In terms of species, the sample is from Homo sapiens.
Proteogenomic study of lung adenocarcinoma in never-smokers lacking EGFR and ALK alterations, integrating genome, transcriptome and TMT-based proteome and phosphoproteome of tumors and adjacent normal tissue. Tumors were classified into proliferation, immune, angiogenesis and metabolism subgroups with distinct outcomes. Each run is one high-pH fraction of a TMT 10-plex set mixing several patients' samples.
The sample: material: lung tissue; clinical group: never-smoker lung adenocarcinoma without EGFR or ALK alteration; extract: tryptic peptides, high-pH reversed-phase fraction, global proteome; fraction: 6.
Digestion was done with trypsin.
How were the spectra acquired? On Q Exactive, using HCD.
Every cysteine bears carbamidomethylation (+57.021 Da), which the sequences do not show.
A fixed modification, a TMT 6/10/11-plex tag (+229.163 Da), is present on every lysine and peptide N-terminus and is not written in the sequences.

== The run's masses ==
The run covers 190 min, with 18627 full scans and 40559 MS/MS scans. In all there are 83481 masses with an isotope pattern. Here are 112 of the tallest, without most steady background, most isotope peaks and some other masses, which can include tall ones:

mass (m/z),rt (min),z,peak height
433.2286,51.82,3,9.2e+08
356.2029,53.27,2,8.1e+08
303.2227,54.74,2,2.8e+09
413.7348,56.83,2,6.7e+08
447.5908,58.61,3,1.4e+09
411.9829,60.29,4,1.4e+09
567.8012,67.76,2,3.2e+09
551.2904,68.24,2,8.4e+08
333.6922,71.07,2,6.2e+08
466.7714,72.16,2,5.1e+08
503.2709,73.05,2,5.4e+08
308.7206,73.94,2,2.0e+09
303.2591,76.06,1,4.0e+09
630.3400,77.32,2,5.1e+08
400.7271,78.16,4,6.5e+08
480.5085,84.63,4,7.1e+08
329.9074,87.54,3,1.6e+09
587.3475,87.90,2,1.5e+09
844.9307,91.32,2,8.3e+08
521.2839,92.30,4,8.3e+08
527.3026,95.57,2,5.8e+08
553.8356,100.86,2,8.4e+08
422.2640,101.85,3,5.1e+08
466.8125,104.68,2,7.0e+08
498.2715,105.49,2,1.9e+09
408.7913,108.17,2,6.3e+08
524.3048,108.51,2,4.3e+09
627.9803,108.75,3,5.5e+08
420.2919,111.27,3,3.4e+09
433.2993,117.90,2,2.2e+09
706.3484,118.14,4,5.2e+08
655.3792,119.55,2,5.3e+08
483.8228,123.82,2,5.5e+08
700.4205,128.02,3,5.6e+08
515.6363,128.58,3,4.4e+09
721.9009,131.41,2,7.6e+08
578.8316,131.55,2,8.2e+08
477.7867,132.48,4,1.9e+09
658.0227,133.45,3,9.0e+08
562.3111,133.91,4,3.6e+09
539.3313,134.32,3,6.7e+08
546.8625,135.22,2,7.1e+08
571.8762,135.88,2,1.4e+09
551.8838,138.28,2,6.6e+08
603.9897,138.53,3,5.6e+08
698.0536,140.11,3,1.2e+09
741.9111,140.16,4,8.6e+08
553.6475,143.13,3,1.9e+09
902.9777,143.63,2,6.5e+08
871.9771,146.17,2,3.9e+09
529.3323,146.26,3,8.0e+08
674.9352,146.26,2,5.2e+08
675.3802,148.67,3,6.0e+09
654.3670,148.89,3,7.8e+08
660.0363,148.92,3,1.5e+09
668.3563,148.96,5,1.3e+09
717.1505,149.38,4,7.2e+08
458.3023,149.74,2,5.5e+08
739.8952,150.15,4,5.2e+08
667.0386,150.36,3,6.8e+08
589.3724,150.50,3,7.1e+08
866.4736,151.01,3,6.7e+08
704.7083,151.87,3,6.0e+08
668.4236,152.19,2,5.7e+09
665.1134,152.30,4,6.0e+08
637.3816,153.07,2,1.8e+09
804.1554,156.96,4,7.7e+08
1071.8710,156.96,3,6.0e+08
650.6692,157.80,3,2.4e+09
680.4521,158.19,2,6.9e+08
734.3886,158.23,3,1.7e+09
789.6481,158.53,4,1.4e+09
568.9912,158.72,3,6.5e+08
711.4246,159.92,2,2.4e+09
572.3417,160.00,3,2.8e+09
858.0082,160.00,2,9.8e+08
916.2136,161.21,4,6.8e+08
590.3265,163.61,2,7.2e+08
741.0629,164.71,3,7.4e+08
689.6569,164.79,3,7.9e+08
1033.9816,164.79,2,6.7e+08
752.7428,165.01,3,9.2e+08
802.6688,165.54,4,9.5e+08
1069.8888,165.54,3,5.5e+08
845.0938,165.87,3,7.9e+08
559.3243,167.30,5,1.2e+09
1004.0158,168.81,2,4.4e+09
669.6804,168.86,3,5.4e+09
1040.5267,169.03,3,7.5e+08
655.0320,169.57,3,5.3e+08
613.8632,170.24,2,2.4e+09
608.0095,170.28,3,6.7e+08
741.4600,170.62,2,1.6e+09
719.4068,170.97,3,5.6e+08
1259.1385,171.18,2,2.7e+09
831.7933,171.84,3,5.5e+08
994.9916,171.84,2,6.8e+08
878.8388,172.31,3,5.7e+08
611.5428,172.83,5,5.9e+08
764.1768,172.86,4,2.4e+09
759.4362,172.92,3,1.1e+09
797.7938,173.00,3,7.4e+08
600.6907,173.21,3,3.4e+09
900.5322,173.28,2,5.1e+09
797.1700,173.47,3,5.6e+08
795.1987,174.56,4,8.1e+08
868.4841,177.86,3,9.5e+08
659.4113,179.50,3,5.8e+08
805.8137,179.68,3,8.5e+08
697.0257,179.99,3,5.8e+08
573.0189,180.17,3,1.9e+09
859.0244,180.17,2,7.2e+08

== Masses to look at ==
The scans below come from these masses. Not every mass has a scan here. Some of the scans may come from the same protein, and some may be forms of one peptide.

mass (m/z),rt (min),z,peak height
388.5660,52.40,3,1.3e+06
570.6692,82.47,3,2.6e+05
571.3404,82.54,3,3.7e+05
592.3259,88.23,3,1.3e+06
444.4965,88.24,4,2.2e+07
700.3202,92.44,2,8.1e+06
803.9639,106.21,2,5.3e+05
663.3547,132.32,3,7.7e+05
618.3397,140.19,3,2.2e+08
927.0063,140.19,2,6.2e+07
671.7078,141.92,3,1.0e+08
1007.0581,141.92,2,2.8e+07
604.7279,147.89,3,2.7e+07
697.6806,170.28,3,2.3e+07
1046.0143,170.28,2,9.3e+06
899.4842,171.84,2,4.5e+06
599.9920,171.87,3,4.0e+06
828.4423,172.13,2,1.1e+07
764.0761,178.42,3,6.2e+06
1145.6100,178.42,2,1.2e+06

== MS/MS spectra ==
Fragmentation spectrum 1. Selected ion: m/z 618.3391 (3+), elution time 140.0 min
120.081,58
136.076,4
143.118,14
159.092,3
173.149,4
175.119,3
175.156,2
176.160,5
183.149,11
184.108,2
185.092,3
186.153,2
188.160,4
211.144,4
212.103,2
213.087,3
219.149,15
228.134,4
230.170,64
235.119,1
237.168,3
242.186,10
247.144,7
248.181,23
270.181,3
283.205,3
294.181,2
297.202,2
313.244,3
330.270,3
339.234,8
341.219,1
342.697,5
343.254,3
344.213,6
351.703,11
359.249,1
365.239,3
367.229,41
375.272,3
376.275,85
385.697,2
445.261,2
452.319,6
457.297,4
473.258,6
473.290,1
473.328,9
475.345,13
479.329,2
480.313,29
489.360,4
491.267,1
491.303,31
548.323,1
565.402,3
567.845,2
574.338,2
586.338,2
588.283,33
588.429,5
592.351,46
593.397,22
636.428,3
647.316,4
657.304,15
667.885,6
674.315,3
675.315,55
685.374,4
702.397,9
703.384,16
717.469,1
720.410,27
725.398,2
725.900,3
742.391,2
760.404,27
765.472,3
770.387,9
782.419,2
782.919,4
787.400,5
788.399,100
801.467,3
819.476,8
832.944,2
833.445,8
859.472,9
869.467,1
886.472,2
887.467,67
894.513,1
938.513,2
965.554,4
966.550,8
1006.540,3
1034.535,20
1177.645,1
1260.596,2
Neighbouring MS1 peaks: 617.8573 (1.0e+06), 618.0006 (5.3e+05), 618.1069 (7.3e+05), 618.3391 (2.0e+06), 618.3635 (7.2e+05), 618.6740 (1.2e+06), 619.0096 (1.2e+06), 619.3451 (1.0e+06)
Fragment matches:
376.275	y_1 +K
491.303	y_2 +D
592.351	y_3 +T
720.410	y_4 +Q
819.476	y_5 +V
966.550	y_6 +F
344.213	b_1 +N
473.258	b_2 +E
588.283	b_3 +D
675.315	b_4 +S
788.399	b_5 +L
887.467	b_6 +V
1034.535	b_7 +F
359.249	y_1-NH3
473.290	y_2-H2O
574.338	y_3-H2O
702.397	y_4-H2O
703.384	y_4-NH3
351.703	y_4-H2O(2+)
801.467	y_5-H2O
657.304	b_4-H2O
770.387	b_5-H2O
445.261	a_2
647.316	a_4
760.404	a_5
859.472	a_6
1006.540	a_7
219.149	int VF-CO
228.134	int VQ
247.144	int VF
120.081	imm F
230.170	cleaved tag
Match: NEDSLVFVQTDK
P(correct): 99%
Competing matches: n/a

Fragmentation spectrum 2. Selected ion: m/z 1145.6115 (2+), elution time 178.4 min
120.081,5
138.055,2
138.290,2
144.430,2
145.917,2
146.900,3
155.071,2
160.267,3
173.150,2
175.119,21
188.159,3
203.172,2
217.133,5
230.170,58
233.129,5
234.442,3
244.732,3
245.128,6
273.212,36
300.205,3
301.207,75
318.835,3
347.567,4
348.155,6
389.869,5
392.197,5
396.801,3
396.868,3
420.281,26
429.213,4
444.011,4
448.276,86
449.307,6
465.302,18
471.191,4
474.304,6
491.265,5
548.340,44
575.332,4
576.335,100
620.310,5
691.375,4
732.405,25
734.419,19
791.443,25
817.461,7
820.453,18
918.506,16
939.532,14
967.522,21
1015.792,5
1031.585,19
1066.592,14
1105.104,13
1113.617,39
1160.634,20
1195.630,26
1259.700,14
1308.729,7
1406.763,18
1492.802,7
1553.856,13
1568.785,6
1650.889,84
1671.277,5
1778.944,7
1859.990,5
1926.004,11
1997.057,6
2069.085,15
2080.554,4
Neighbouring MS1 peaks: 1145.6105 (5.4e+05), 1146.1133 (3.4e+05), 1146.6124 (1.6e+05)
Fragment matches:
175.119	y_1 +R
474.304	y_4 +SVI
734.419	y_6 +PY
301.207	b_1 +A
448.276	b_2 +F
576.335	b_3 +Q
820.453	b_5 +PF
967.522	b_6 +F
1066.592	b_7 +V
1195.630	b_8 +E
1308.729	b_9 +L
817.461	y_7-CH4SO
918.506	y_8-CH4SO
1031.585	y_9-CH4SO
1160.634	y_10-CH4SO
1259.700	y_11-CH4SO
1406.763	y_12-CH4SO
1650.889	y_14-CH4SO
1778.944	y_15-CH4SO
1926.004	y_16-CH4SO
1492.802	b_11-CH4SO
273.212	a_1
420.281	a_2
548.340	a_3
939.532	a_6
1113.617	parent-CH4SO(2+)
217.133	int PF-CO
245.128	int PF
348.155	int PYS
392.197	int PFF
491.265	int PFFV
620.310	int PFFVE
120.081	imm F
230.170	cleaved tag
Match: AFQPFFVELTM(+15.99)PYSVIR
P(correct): 99%
Competing matches: n/a

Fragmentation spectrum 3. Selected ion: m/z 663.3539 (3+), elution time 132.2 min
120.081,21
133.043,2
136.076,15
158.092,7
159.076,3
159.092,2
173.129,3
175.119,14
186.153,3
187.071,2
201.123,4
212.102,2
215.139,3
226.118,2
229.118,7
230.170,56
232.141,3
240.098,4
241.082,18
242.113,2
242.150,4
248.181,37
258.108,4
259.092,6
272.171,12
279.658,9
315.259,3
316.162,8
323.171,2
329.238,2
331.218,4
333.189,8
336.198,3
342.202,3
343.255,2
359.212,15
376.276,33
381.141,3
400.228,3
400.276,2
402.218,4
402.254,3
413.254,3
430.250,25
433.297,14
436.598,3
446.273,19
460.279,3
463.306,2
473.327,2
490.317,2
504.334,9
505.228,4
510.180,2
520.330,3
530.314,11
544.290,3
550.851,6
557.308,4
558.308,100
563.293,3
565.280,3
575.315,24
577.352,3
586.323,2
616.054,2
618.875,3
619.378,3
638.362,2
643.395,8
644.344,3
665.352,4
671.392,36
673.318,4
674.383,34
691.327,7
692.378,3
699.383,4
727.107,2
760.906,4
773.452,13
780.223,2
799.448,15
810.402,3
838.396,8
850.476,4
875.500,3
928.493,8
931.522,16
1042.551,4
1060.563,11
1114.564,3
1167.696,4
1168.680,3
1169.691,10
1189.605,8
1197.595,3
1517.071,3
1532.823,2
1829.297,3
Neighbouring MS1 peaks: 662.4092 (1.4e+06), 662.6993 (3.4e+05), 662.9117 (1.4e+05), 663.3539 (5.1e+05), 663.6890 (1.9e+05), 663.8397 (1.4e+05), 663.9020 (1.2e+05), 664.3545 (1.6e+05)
Fragment matches:
175.119	y_1 +R
232.141	y_2 +G
333.189	y_3 +T
446.273	y_4 +L
575.315	y_5 +E
674.383	y_6 +V
773.452	y_7 +V
931.522	y_9 +GT
1060.563	y_10 +E
1189.605	y_11 +E
359.212	b_1 +E
430.250	b_2 +A
558.308	b_3 +Q
671.392	b_4 +I
799.448	b_5 +Q
928.493	b_6 +E
1114.564	b_8 +EG
158.092	y_1-NH3
316.162	y_3-NH3
557.308	y_5-H2O
1042.551	y_10-H2O
1197.595	b_9-H2O
331.218	a_1
402.254	a_2
530.314	a_3
643.395	a_4
159.076	int GT
173.129	int TV-CO
187.071	int EG
201.123	int TV
215.139	int LT
229.118	int VE
240.098	int QE-H2O
241.082	int EE-H2O
242.150	int QI
258.108	int QE
259.092	int EE
342.202	int VEL
230.170	cleaved tag
Match: EAQIQEEGTVVELTGR
P(correct): 99%
Competing matches: n/a

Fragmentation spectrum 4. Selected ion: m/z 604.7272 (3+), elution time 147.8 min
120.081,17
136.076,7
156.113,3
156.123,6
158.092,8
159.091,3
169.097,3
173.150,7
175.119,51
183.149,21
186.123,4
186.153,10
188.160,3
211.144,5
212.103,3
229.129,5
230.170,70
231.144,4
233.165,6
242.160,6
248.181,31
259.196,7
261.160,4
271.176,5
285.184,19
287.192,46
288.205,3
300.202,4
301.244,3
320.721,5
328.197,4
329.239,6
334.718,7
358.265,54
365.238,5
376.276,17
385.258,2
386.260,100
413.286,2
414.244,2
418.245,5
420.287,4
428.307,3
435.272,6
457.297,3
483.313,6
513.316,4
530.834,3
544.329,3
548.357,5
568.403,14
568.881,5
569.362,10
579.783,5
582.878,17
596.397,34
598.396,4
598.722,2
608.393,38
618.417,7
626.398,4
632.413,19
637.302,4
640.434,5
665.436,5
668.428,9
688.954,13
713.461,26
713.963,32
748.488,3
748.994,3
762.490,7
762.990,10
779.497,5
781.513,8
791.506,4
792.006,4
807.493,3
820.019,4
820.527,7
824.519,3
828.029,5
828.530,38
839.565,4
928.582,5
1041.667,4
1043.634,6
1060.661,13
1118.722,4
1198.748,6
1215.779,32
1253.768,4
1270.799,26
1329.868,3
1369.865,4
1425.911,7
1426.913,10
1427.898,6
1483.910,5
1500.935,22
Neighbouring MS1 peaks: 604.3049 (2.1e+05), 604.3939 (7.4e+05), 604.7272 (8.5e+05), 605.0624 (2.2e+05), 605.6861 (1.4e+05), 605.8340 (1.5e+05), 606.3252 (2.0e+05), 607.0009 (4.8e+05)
Fragment matches:
175.119	y_1 +R
288.205	y_2 +I
435.272	y_3 +F
548.357	y_4 +I
1118.722	y_7 +NKV
1215.779	y_8 +P
608.393	y_8(2+)
1425.911	y_10 +PI
713.461	y_10(2+)
762.990	y_11(2+) +V
287.192	b_1 +G
386.260	b_2 +V
483.313	b_3 +P
596.397	b_4 +I
807.493	b_6 +PN
582.878	b_7(2+) +K
632.413	b_8(2+) +V
688.954	b_9(2+) +I
762.490	b_10(2+) +F
158.092	y_1-NH3
271.176	y_2-NH3
418.245	y_3-NH3
1198.748	y_8-NH3
259.196	a_1
358.265	a_2
568.403	a_4
779.497	a_6
598.396	parent-H2O(3+)
598.722	parent-NH3(3+)
183.149	int PI-CO
211.144	int PI
212.103	int PN
233.165	int IF-CO
261.160	int IF
569.362	int PNK
668.428	int PNKV
781.513	int PNKVI
928.582	int PNKVIF
120.081	imm F
230.170	cleaved tag
713.963	y_10(2+) M+1
1426.913	y_10 M+1
Match: GVPIPNKVIFIR via the M+1 peak
P(correct): 99%
Competing matches: n/a

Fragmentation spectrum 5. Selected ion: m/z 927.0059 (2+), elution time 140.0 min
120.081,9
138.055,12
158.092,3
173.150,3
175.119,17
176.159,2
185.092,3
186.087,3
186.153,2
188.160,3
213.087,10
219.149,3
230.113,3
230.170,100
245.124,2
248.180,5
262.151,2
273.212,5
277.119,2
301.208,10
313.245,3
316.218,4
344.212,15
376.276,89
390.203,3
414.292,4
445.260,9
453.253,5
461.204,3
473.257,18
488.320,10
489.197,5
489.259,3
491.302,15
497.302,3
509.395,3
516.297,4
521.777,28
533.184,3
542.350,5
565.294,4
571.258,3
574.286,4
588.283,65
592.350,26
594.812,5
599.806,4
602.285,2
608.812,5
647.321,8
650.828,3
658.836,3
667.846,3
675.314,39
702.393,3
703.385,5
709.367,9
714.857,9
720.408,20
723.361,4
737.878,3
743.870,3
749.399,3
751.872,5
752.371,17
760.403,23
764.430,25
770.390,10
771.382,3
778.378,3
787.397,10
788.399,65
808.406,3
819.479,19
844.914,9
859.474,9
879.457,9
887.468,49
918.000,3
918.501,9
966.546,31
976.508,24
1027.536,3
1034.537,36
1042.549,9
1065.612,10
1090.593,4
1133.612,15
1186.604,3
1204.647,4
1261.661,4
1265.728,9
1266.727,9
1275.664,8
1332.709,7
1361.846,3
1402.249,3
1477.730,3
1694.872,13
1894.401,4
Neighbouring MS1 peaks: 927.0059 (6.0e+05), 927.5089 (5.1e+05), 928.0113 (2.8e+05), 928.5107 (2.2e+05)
The same neutral mass as scan 1, in a different charge state and at about the same time. The peaks in common include scan 1's b_6, b_7, y_1, y_2, y_3, y_4, y_5 and y_6.
Fragment matches:
376.276	y_1 +K
491.302	y_2 +D
592.350	y_3 +T
720.408	y_4 +Q
819.479	y_5 +V
966.546	y_6 +F
1065.612	y_7 +V
1265.728	y_9 +SL
344.212	b_1 +N
473.257	b_2 +E
588.283	b_3 +D
675.314	b_4 +S
788.399	b_5 +L
887.468	b_6 +V
1034.537	b_7 +F
1133.612	b_8 +V
1261.661	b_9 +Q
1477.730	b_11 +TD
702.393	y_4-H2O
703.385	y_4-NH3
571.258	b_3-NH3
770.390	b_5-H2O
316.218	a_1
445.260	a_2
647.321	a_4
760.403	a_5
859.474	a_6
918.000	parent-H2O(2+)
918.501	parent-NH3(2+)
230.113	int QT
120.081	imm F
230.170	cleaved tag
1266.727	y_9 M+1
Match: NEDSLVFVQTDK
P(correct): 99%
Competing matches: n/a

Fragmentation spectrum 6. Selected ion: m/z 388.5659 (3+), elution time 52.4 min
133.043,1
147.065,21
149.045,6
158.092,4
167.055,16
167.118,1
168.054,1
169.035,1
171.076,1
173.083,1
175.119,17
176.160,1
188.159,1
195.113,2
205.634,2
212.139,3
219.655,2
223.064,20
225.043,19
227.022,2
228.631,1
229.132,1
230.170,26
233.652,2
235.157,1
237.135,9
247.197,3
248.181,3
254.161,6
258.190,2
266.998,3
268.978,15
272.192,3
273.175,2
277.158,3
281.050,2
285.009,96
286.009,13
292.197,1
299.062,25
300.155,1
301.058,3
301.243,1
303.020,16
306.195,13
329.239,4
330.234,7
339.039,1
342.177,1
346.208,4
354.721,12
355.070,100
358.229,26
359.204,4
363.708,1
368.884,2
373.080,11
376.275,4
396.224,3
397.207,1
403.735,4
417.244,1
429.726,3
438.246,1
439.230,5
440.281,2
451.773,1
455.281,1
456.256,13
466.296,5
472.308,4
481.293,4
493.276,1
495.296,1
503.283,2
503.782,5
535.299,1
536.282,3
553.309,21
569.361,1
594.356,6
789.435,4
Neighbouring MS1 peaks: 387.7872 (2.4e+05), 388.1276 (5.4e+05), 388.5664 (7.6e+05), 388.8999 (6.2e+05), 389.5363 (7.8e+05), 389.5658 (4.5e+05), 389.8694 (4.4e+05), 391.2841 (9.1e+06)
Fragment matches:
175.119	y_1 +R
359.204	y_3 +PS
456.256	y_4 +P
228.631	y_4(2+)
553.309	y_5 +P
277.158	y_5(2+)
403.735	y_7(2+) +PR
358.229	b_1 +Q
455.281	b_2 +P
306.195	b_3(2+) +R
354.721	b_4(2+) +P
451.773	b_6(2+) +PP
158.092	y_1-NH3
342.177	y_3-NH3
438.246	y_4-H2O
439.230	y_4-NH3
535.299	y_5-H2O
536.282	y_5-NH3
789.435	y_7-NH3
594.356	b_3-NH3
346.208	b_4-NH3(2+)
330.234	a_1
230.170	cleaved tag
Match: QPRPPPSR
P(correct): 99%
Competing matches: n/a

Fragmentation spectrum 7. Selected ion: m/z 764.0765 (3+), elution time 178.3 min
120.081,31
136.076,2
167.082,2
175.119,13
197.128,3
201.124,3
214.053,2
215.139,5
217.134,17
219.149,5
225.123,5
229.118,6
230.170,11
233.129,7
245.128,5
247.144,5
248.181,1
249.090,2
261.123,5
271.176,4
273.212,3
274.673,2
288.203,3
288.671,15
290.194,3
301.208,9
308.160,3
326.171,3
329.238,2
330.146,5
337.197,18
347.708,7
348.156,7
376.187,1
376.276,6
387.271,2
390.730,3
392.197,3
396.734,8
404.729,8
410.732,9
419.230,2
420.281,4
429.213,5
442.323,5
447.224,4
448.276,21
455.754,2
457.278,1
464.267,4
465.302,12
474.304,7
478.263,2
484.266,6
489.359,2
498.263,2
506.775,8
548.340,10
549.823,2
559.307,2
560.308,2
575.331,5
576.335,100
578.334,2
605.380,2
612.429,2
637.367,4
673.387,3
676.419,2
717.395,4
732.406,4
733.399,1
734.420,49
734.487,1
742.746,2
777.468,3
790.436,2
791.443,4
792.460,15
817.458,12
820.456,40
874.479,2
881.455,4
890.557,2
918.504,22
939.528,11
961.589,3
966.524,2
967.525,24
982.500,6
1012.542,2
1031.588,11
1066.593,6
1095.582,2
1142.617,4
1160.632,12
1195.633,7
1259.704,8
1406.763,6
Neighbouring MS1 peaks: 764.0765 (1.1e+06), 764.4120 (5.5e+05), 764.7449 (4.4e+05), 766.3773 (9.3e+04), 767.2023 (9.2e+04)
Same neutral mass as scan 2, in a different charge state and at about the same time. The peaks in common include scan 2's b_3, b_5, b_6, b_7, b_8, y_1, y_4 and y_6.
Fragment matches:
175.119	y_1 +R
288.203	y_2 +I
387.271	y_3 +V
474.304	y_4 +S
637.367	y_5 +Y
734.420	y_6 +P
881.455	y_7 +M(+15.99)
982.500	y_8 +T
1095.582	y_9 +L
301.208	b_1 +A
448.276	b_2 +F
576.335	b_3 +Q
673.387	b_4 +P
820.456	b_5 +F
967.525	b_6 +F
1066.593	b_7 +V
1195.633	b_8 +E
271.176	y_2-NH3
457.278	y_4-NH3
717.395	y_6-NH3
817.458	y_7-CH4SO
918.504	y_8-CH4SO
1031.588	y_9-CH4SO
1160.632	y_10-CH4SO
1259.704	y_11-CH4SO
1406.763	y_12-CH4SO
559.307	b_3-NH3
273.212	a_1
420.281	a_2
548.340	a_3
792.460	a_5
939.528	a_6
742.746	parent-CH4SO(3+)
197.128	int LT-H2O
201.124	int VE-CO
215.139	int LT
217.134	int PF-CO
219.149	int FV-CO
229.118	int VE
233.129	int PY-CO
245.128	int PF
247.144	int FV
249.090	int TM(+15.99)
261.123	int PY
330.146	int PYS-H2O
348.156	int PYS
376.187	int FVE
392.197	int PFF
447.224	int PYSV
560.308	int PYSVI
120.081	imm F
136.076	imm Y
230.170	cleaved tag
Match: AFQPFFVELTM(+15.99)PYSVIR
P(correct): 99%
Competing matches: n/a

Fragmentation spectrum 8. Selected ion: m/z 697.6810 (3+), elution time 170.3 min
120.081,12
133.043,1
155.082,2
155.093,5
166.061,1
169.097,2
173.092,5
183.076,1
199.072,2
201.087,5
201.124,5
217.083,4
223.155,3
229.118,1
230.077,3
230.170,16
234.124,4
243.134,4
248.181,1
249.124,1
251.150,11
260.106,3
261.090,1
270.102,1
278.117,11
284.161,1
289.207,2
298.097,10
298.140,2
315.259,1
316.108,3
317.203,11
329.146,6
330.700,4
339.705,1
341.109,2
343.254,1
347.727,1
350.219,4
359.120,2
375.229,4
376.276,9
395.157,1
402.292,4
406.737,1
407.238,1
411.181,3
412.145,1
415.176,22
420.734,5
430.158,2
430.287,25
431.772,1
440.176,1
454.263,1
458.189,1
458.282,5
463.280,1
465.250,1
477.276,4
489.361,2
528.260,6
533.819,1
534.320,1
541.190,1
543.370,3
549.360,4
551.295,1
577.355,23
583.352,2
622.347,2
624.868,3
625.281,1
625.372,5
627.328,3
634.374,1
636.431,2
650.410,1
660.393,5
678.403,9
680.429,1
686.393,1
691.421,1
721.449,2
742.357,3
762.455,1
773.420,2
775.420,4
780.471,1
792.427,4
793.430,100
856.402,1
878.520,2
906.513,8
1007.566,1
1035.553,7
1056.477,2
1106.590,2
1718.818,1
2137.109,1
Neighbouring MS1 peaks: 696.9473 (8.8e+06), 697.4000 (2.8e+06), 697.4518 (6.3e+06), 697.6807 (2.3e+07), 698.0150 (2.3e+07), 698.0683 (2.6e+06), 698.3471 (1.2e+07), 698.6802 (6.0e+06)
Fragment matches:
278.117	y_2 +CV
415.176	y_3 +H
528.260	y_4 +L
627.328	y_5 +V
742.357	y_6 +D
856.402	y_7 +N
1056.477	y_9 +AE
317.203	b_1 +S
430.287	b_2 +L
577.355	b_3 +F
678.403	b_4 +T
793.430	b_5 +D
906.513	b_6 +L
1035.553	b_7 +E
1106.590	b_8 +A
260.106	y_2-H2O
660.393	b_4-H2O
775.420	b_5-H2O
289.207	a_1
402.292	a_2
549.360	a_3
650.410	a_4
878.520	a_6
1007.566	a_7
173.092	int EA-CO
183.076	int EA-H2O
199.072	int TD-H2O
201.087	int EA
201.124	int DL-CO
217.083	int TD
223.155	int LH-CO
229.118	int DL
230.077	int ND
243.134	int LE
249.124	int FT
251.150	int LH
270.102	int HC-CO
298.097	int HC
329.146	int NDV
341.109	int END-H2O
350.219	int VLH
359.120	int END
411.181	int LHC
430.158	int AEND
458.189	int ENDV
465.250	int DVLH
120.081	imm F
133.043	imm C(cam)
230.170	cleaved tag
Match: SLFTDLEAENDVLHCV
P(correct): 99%
Competing matches: n/a

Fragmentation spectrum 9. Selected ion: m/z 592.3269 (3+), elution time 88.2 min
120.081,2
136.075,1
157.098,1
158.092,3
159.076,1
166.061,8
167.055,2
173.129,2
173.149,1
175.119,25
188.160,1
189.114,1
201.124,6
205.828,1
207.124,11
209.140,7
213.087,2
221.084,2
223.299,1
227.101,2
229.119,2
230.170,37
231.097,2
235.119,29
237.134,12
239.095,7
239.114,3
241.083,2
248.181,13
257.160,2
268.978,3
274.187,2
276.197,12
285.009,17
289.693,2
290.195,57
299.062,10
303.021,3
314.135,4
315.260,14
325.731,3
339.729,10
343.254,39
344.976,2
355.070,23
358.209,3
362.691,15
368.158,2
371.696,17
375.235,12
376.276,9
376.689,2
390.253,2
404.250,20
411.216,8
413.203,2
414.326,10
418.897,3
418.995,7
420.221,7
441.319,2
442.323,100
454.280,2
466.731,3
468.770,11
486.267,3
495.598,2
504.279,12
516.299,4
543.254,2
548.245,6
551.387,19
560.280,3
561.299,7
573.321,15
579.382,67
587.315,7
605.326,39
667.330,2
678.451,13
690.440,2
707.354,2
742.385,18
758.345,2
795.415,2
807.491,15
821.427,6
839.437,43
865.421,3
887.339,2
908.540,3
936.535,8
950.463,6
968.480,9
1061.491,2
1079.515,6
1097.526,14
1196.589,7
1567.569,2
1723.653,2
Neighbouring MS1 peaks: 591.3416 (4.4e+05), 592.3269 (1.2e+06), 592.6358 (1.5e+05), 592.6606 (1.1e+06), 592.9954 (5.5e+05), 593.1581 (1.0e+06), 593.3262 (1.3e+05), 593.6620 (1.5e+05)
Fragment matches:
175.119	y_1 +R
274.187	y_2 +V
375.235	y_3 +T
504.279	y_4 +E
605.326	y_5 +T
742.385	y_6 +H
371.696	y_6(2+)
839.437	y_7 +P
420.221	y_7(2+)
968.480	y_8 +E
1097.526	y_9 +E
1196.589	y_10 +V
667.330	y_11(2+) +H
343.254	b_1 +L
442.323	b_2 +V
579.382	b_3 +H
290.195	b_3(2+)
678.451	b_4 +V
339.729	b_4(2+)
807.491	b_5 +E
404.250	b_5(2+)
936.535	b_6 +E
468.770	b_6(2+)
158.092	y_1-NH3
257.160	y_2-NH3
358.209	y_3-NH3
486.267	y_4-H2O
587.315	y_5-H2O
362.691	y_6-H2O(2+)
821.427	y_7-H2O
411.216	y_7-H2O(2+)
950.463	y_8-H2O
1079.515	y_9-H2O
315.260	a_1
414.326	a_2
551.387	a_3
908.540	a_6
173.129	int TV-CO
201.124	int TV
207.124	int PH-CO
209.140	int VH-CO
213.087	int TE-H2O
227.101	int EP
229.119	int VE
231.097	int TE
235.119	int PH
237.134	int VH
239.114	int HT
368.158	int HTE
230.170	cleaved tag
Match: LVHVEEPHTETVR
P(correct): 99%
Competing matches: n/a

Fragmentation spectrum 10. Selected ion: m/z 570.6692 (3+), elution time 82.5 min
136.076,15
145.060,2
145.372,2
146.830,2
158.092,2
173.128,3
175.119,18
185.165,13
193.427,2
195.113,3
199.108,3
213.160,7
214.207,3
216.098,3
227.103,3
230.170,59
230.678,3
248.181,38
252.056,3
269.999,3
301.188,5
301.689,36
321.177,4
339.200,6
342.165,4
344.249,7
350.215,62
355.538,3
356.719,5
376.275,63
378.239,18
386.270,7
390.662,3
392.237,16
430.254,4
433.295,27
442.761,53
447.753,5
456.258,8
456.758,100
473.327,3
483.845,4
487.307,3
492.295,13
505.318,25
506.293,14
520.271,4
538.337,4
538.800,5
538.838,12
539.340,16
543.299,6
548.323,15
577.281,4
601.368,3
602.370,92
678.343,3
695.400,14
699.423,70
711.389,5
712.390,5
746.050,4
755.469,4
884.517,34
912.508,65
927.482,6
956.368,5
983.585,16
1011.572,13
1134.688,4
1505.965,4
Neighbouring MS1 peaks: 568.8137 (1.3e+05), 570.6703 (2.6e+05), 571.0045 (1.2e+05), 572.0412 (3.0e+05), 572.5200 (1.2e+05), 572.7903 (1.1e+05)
Fragment matches:
376.275	y_1 +K
505.318	y_2 +E
602.370	y_3 +P
301.689	y_3(2+)
699.423	y_4 +P
350.215	y_4(2+)
386.270	b_1 +R
356.719	b_5(2+)
392.237	b_6(2+) +A
912.508	b_7 +E
456.758	b_7(2+)
1011.572	b_8 +V
506.293	b_8(2+)
487.307	y_2-H2O
695.400	b_5-NH3
447.753	b_7-H2O(2+)
884.517	a_7
983.585	a_8
195.113	int PP
199.108	int PE-CO
227.103	int PE
230.170	cleaved tag
Match: RPGTAAEVPPEK
P(correct): 99%
Competing matches: n/a

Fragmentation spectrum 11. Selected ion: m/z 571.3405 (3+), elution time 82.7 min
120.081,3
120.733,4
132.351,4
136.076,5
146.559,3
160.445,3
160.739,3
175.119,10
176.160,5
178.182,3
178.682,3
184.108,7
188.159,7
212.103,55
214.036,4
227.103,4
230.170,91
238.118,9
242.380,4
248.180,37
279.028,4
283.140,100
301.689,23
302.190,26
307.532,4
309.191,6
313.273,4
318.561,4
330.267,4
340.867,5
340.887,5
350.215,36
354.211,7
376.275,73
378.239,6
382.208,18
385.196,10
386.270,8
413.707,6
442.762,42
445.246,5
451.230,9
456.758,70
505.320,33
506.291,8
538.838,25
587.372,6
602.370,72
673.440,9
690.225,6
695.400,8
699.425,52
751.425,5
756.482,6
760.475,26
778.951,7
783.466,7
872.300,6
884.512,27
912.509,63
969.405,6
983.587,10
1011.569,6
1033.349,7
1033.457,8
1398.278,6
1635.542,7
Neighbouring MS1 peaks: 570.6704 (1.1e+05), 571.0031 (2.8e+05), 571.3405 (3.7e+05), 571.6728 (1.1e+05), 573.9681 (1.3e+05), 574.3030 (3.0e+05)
Fragment matches:
376.275	y_1 +K
505.320	y_2 +E
602.370	y_3 +P
301.689	y_3(2+)
699.425	y_4 +P
350.215	y_4(2+)
386.270	b_1 +R
783.466	b_6
912.509	b_7 +E
456.758	b_7(2+)
1011.569	b_8 +V
506.291	b_8(2+)
695.400	b_5-NH3
884.512	a_7
983.587	a_8
230.170	cleaved tag
302.190	y_3(2+) M+1
Match: RPGTAAEVPPEK via the M+2 peak
P(correct): 99%
Competing matches: n/a

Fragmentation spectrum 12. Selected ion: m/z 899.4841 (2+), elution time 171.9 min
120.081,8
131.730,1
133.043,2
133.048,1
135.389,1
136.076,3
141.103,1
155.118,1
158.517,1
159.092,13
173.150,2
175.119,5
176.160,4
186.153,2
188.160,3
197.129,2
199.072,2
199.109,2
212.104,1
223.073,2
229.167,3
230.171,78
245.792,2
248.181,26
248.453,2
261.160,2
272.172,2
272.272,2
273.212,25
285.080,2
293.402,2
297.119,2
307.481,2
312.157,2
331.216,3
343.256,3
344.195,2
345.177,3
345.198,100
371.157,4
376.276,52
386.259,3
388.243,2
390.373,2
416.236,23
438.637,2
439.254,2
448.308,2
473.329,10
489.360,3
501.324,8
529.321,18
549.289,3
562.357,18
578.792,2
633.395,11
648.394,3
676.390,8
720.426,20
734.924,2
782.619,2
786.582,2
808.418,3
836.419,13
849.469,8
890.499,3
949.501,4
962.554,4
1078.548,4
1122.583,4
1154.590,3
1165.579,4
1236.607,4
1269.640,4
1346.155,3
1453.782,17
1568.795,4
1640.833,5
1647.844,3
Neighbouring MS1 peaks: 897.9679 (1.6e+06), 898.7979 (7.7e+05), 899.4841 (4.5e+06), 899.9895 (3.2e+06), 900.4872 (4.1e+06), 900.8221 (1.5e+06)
Fragment matches:
376.276	y_1 +K
562.357	y_2 +W
633.395	y_3 +A
720.426	y_4 +S
849.469	y_5 +E
962.554	y_6 +L
1122.583	y_7 +C
1453.782	y_10 +ALF
345.198	b_1 +N(+0.98)
416.236	b_2 +A
529.321	b_3 +L
676.390	b_4 +F
836.419	b_5 +C
949.501	b_6 +L
1078.548	b_7 +E
1165.579	b_8 +S
1236.607	b_9 +A
388.243	a_2
501.324	a_3
648.394	a_4
261.160	int LF
120.081	imm F
133.043	imm C(cam)
159.092	imm W
230.171	cleaved tag
Match: N(+0.98)ALFCLESAWK
P(correct): 99%
Competing matches: n/a

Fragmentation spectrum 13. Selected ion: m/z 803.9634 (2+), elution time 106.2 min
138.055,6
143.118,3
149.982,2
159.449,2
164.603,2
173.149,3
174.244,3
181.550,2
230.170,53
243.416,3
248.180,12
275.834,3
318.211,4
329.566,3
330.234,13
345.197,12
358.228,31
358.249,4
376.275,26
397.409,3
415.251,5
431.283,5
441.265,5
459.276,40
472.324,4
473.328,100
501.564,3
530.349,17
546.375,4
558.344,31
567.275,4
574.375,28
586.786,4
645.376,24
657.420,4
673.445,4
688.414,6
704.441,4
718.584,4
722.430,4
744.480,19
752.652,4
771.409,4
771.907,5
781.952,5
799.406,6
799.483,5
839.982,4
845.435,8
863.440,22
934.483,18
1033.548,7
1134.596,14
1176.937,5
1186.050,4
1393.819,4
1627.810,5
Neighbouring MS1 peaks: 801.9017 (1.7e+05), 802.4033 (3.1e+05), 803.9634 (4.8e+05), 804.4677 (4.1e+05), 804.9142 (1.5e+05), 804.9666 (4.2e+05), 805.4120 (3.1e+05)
Fragment matches:
376.275	y_1 +K
473.328	y_2 +P
574.375	y_3 +T
673.445	y_4 +V
744.480	y_5 +A
358.228	b_1 +Q
459.276	b_2 +T
558.344	b_3 +V
645.376	b_4 +S
863.440	b_5 +W(+31.99)
934.483	b_6 +A
1033.548	b_7 +V
1134.596	b_8 +T
441.265	b_2-H2O
845.435	b_5-H2O
330.234	a_1
431.283	a_2
530.349	a_3
230.170	cleaved tag
Match: QTVSW(+31.99)AVTPK
P(correct): 90%
Competing matches: n/a

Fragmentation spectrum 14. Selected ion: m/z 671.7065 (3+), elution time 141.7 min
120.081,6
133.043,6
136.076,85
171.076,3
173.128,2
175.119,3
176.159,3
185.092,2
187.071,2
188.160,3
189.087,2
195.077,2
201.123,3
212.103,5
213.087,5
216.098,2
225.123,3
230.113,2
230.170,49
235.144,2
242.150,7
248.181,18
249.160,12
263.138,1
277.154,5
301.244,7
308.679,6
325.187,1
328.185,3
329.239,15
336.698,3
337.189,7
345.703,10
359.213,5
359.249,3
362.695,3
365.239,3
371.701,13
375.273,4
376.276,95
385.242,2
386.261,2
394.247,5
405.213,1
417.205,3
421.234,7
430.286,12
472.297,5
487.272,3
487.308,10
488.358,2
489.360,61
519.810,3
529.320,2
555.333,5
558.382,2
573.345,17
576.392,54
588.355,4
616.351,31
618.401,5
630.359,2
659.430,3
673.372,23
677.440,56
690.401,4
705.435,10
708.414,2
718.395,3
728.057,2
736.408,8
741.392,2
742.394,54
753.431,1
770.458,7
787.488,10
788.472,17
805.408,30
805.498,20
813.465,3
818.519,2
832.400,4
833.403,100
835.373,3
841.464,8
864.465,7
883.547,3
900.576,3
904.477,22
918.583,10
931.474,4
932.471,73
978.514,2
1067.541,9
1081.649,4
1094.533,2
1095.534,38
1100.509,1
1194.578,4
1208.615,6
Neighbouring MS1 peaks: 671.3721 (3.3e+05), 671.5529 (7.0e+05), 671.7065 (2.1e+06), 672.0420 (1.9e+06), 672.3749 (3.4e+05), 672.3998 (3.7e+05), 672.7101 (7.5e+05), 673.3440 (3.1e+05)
Fragment matches:
376.276	y_1 +K
489.360	y_2 +L
576.392	y_3 +S
677.440	y_4 +T
805.498	y_5 +Q
918.583	y_6 +L
1081.649	y_7 +Y
329.239	b_1 +V
430.286	b_2 +T
487.308	b_3 +G
616.351	b_4 +E
673.372	b_5 +G
833.403	b_6 +C
932.471	b_7 +V
1095.534	b_8 +Y
1208.615	b_9 +L
359.249	y_1-NH3
558.382	y_3-H2O
659.430	y_4-H2O
787.488	y_5-H2O
788.472	y_5-NH3
394.247	y_5-H2O(2+)
900.576	y_6-H2O
301.244	a_1
588.355	a_4
805.408	a_6
904.477	a_7
1067.541	a_8
171.076	int TS-H2O
173.128	int SL-CO
187.071	int GE
189.087	int TS
201.123	int SL
212.103	int QT-H2O
230.113	int QT
235.144	int VY-CO
242.150	int LQ
249.160	int YL-CO
263.138	int VY
277.154	int YL
405.213	int YLQ
133.043	imm C(cam)
136.076	imm Y
230.170	cleaved tag
Match: VTGEGCVYLQTSLK
P(correct): 99%
Competing matches: n/a

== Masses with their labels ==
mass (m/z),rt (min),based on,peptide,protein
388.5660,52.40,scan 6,QPRPPPSR,AEBP1
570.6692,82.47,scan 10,RPGTAAEVPPEK,AEBP1
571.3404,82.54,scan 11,RPGTAAEVPPEK via the M+2 peak,AEBP1
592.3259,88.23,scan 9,LVHVEEPHTETVR,A2M
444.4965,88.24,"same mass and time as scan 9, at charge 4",LVHVEEPHTETVR,A2M
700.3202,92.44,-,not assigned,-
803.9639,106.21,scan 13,QTVSW(+31.99)AVTPK,A2M
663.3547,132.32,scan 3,EAQIQEEGTVVELTGR,A2M
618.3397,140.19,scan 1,NEDSLVFVQTDK,A2M
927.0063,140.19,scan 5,NEDSLVFVQTDK,A2M
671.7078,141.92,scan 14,VTGEGCVYLQTSLK,A2M
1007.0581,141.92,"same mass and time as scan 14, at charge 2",VTGEGCVYLQTSLK,A2M
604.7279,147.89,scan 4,GVPIPNKVIFIR via the M+1 peak,A2M
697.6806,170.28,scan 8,SLFTDLEAENDVLHCV,A2M
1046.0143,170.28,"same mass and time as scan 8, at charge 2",SLFTDLEAENDVLHCV,A2M
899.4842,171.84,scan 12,N(+0.98)ALFCLESAWK,A2M
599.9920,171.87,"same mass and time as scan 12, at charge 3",N(+0.98)ALFCLESAWK,A2M
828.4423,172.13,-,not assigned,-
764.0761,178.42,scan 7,AFQPFFVELTM(+15.99)PYSVIR,A2M (or a close relative)
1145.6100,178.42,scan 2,AFQPFFVELTM(+15.99)PYSVIR,A2M (or a close relative)

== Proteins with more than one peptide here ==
- Scans 1, 2, 3, 4, 5, 7, 8, 9, 12, 13 and 14: 9 peptides of Alpha-2-macroglobulin (A2M, P01023). These scans cover residues 72-87, 124-135, 323-338, 376-387, 720-732, 788-804, 854-863, 1123-1133 and 1316-1329 of its 1474 residues. 1 of the peptides could also come from a close relative.
- Scans 6, 10 and 11: 2 peptides of Adipocyte enhancer-binding protein 1 (AEBP1, Q8IUX7). These scans cover residues 78-89 and 255-262 of its 1158 residues.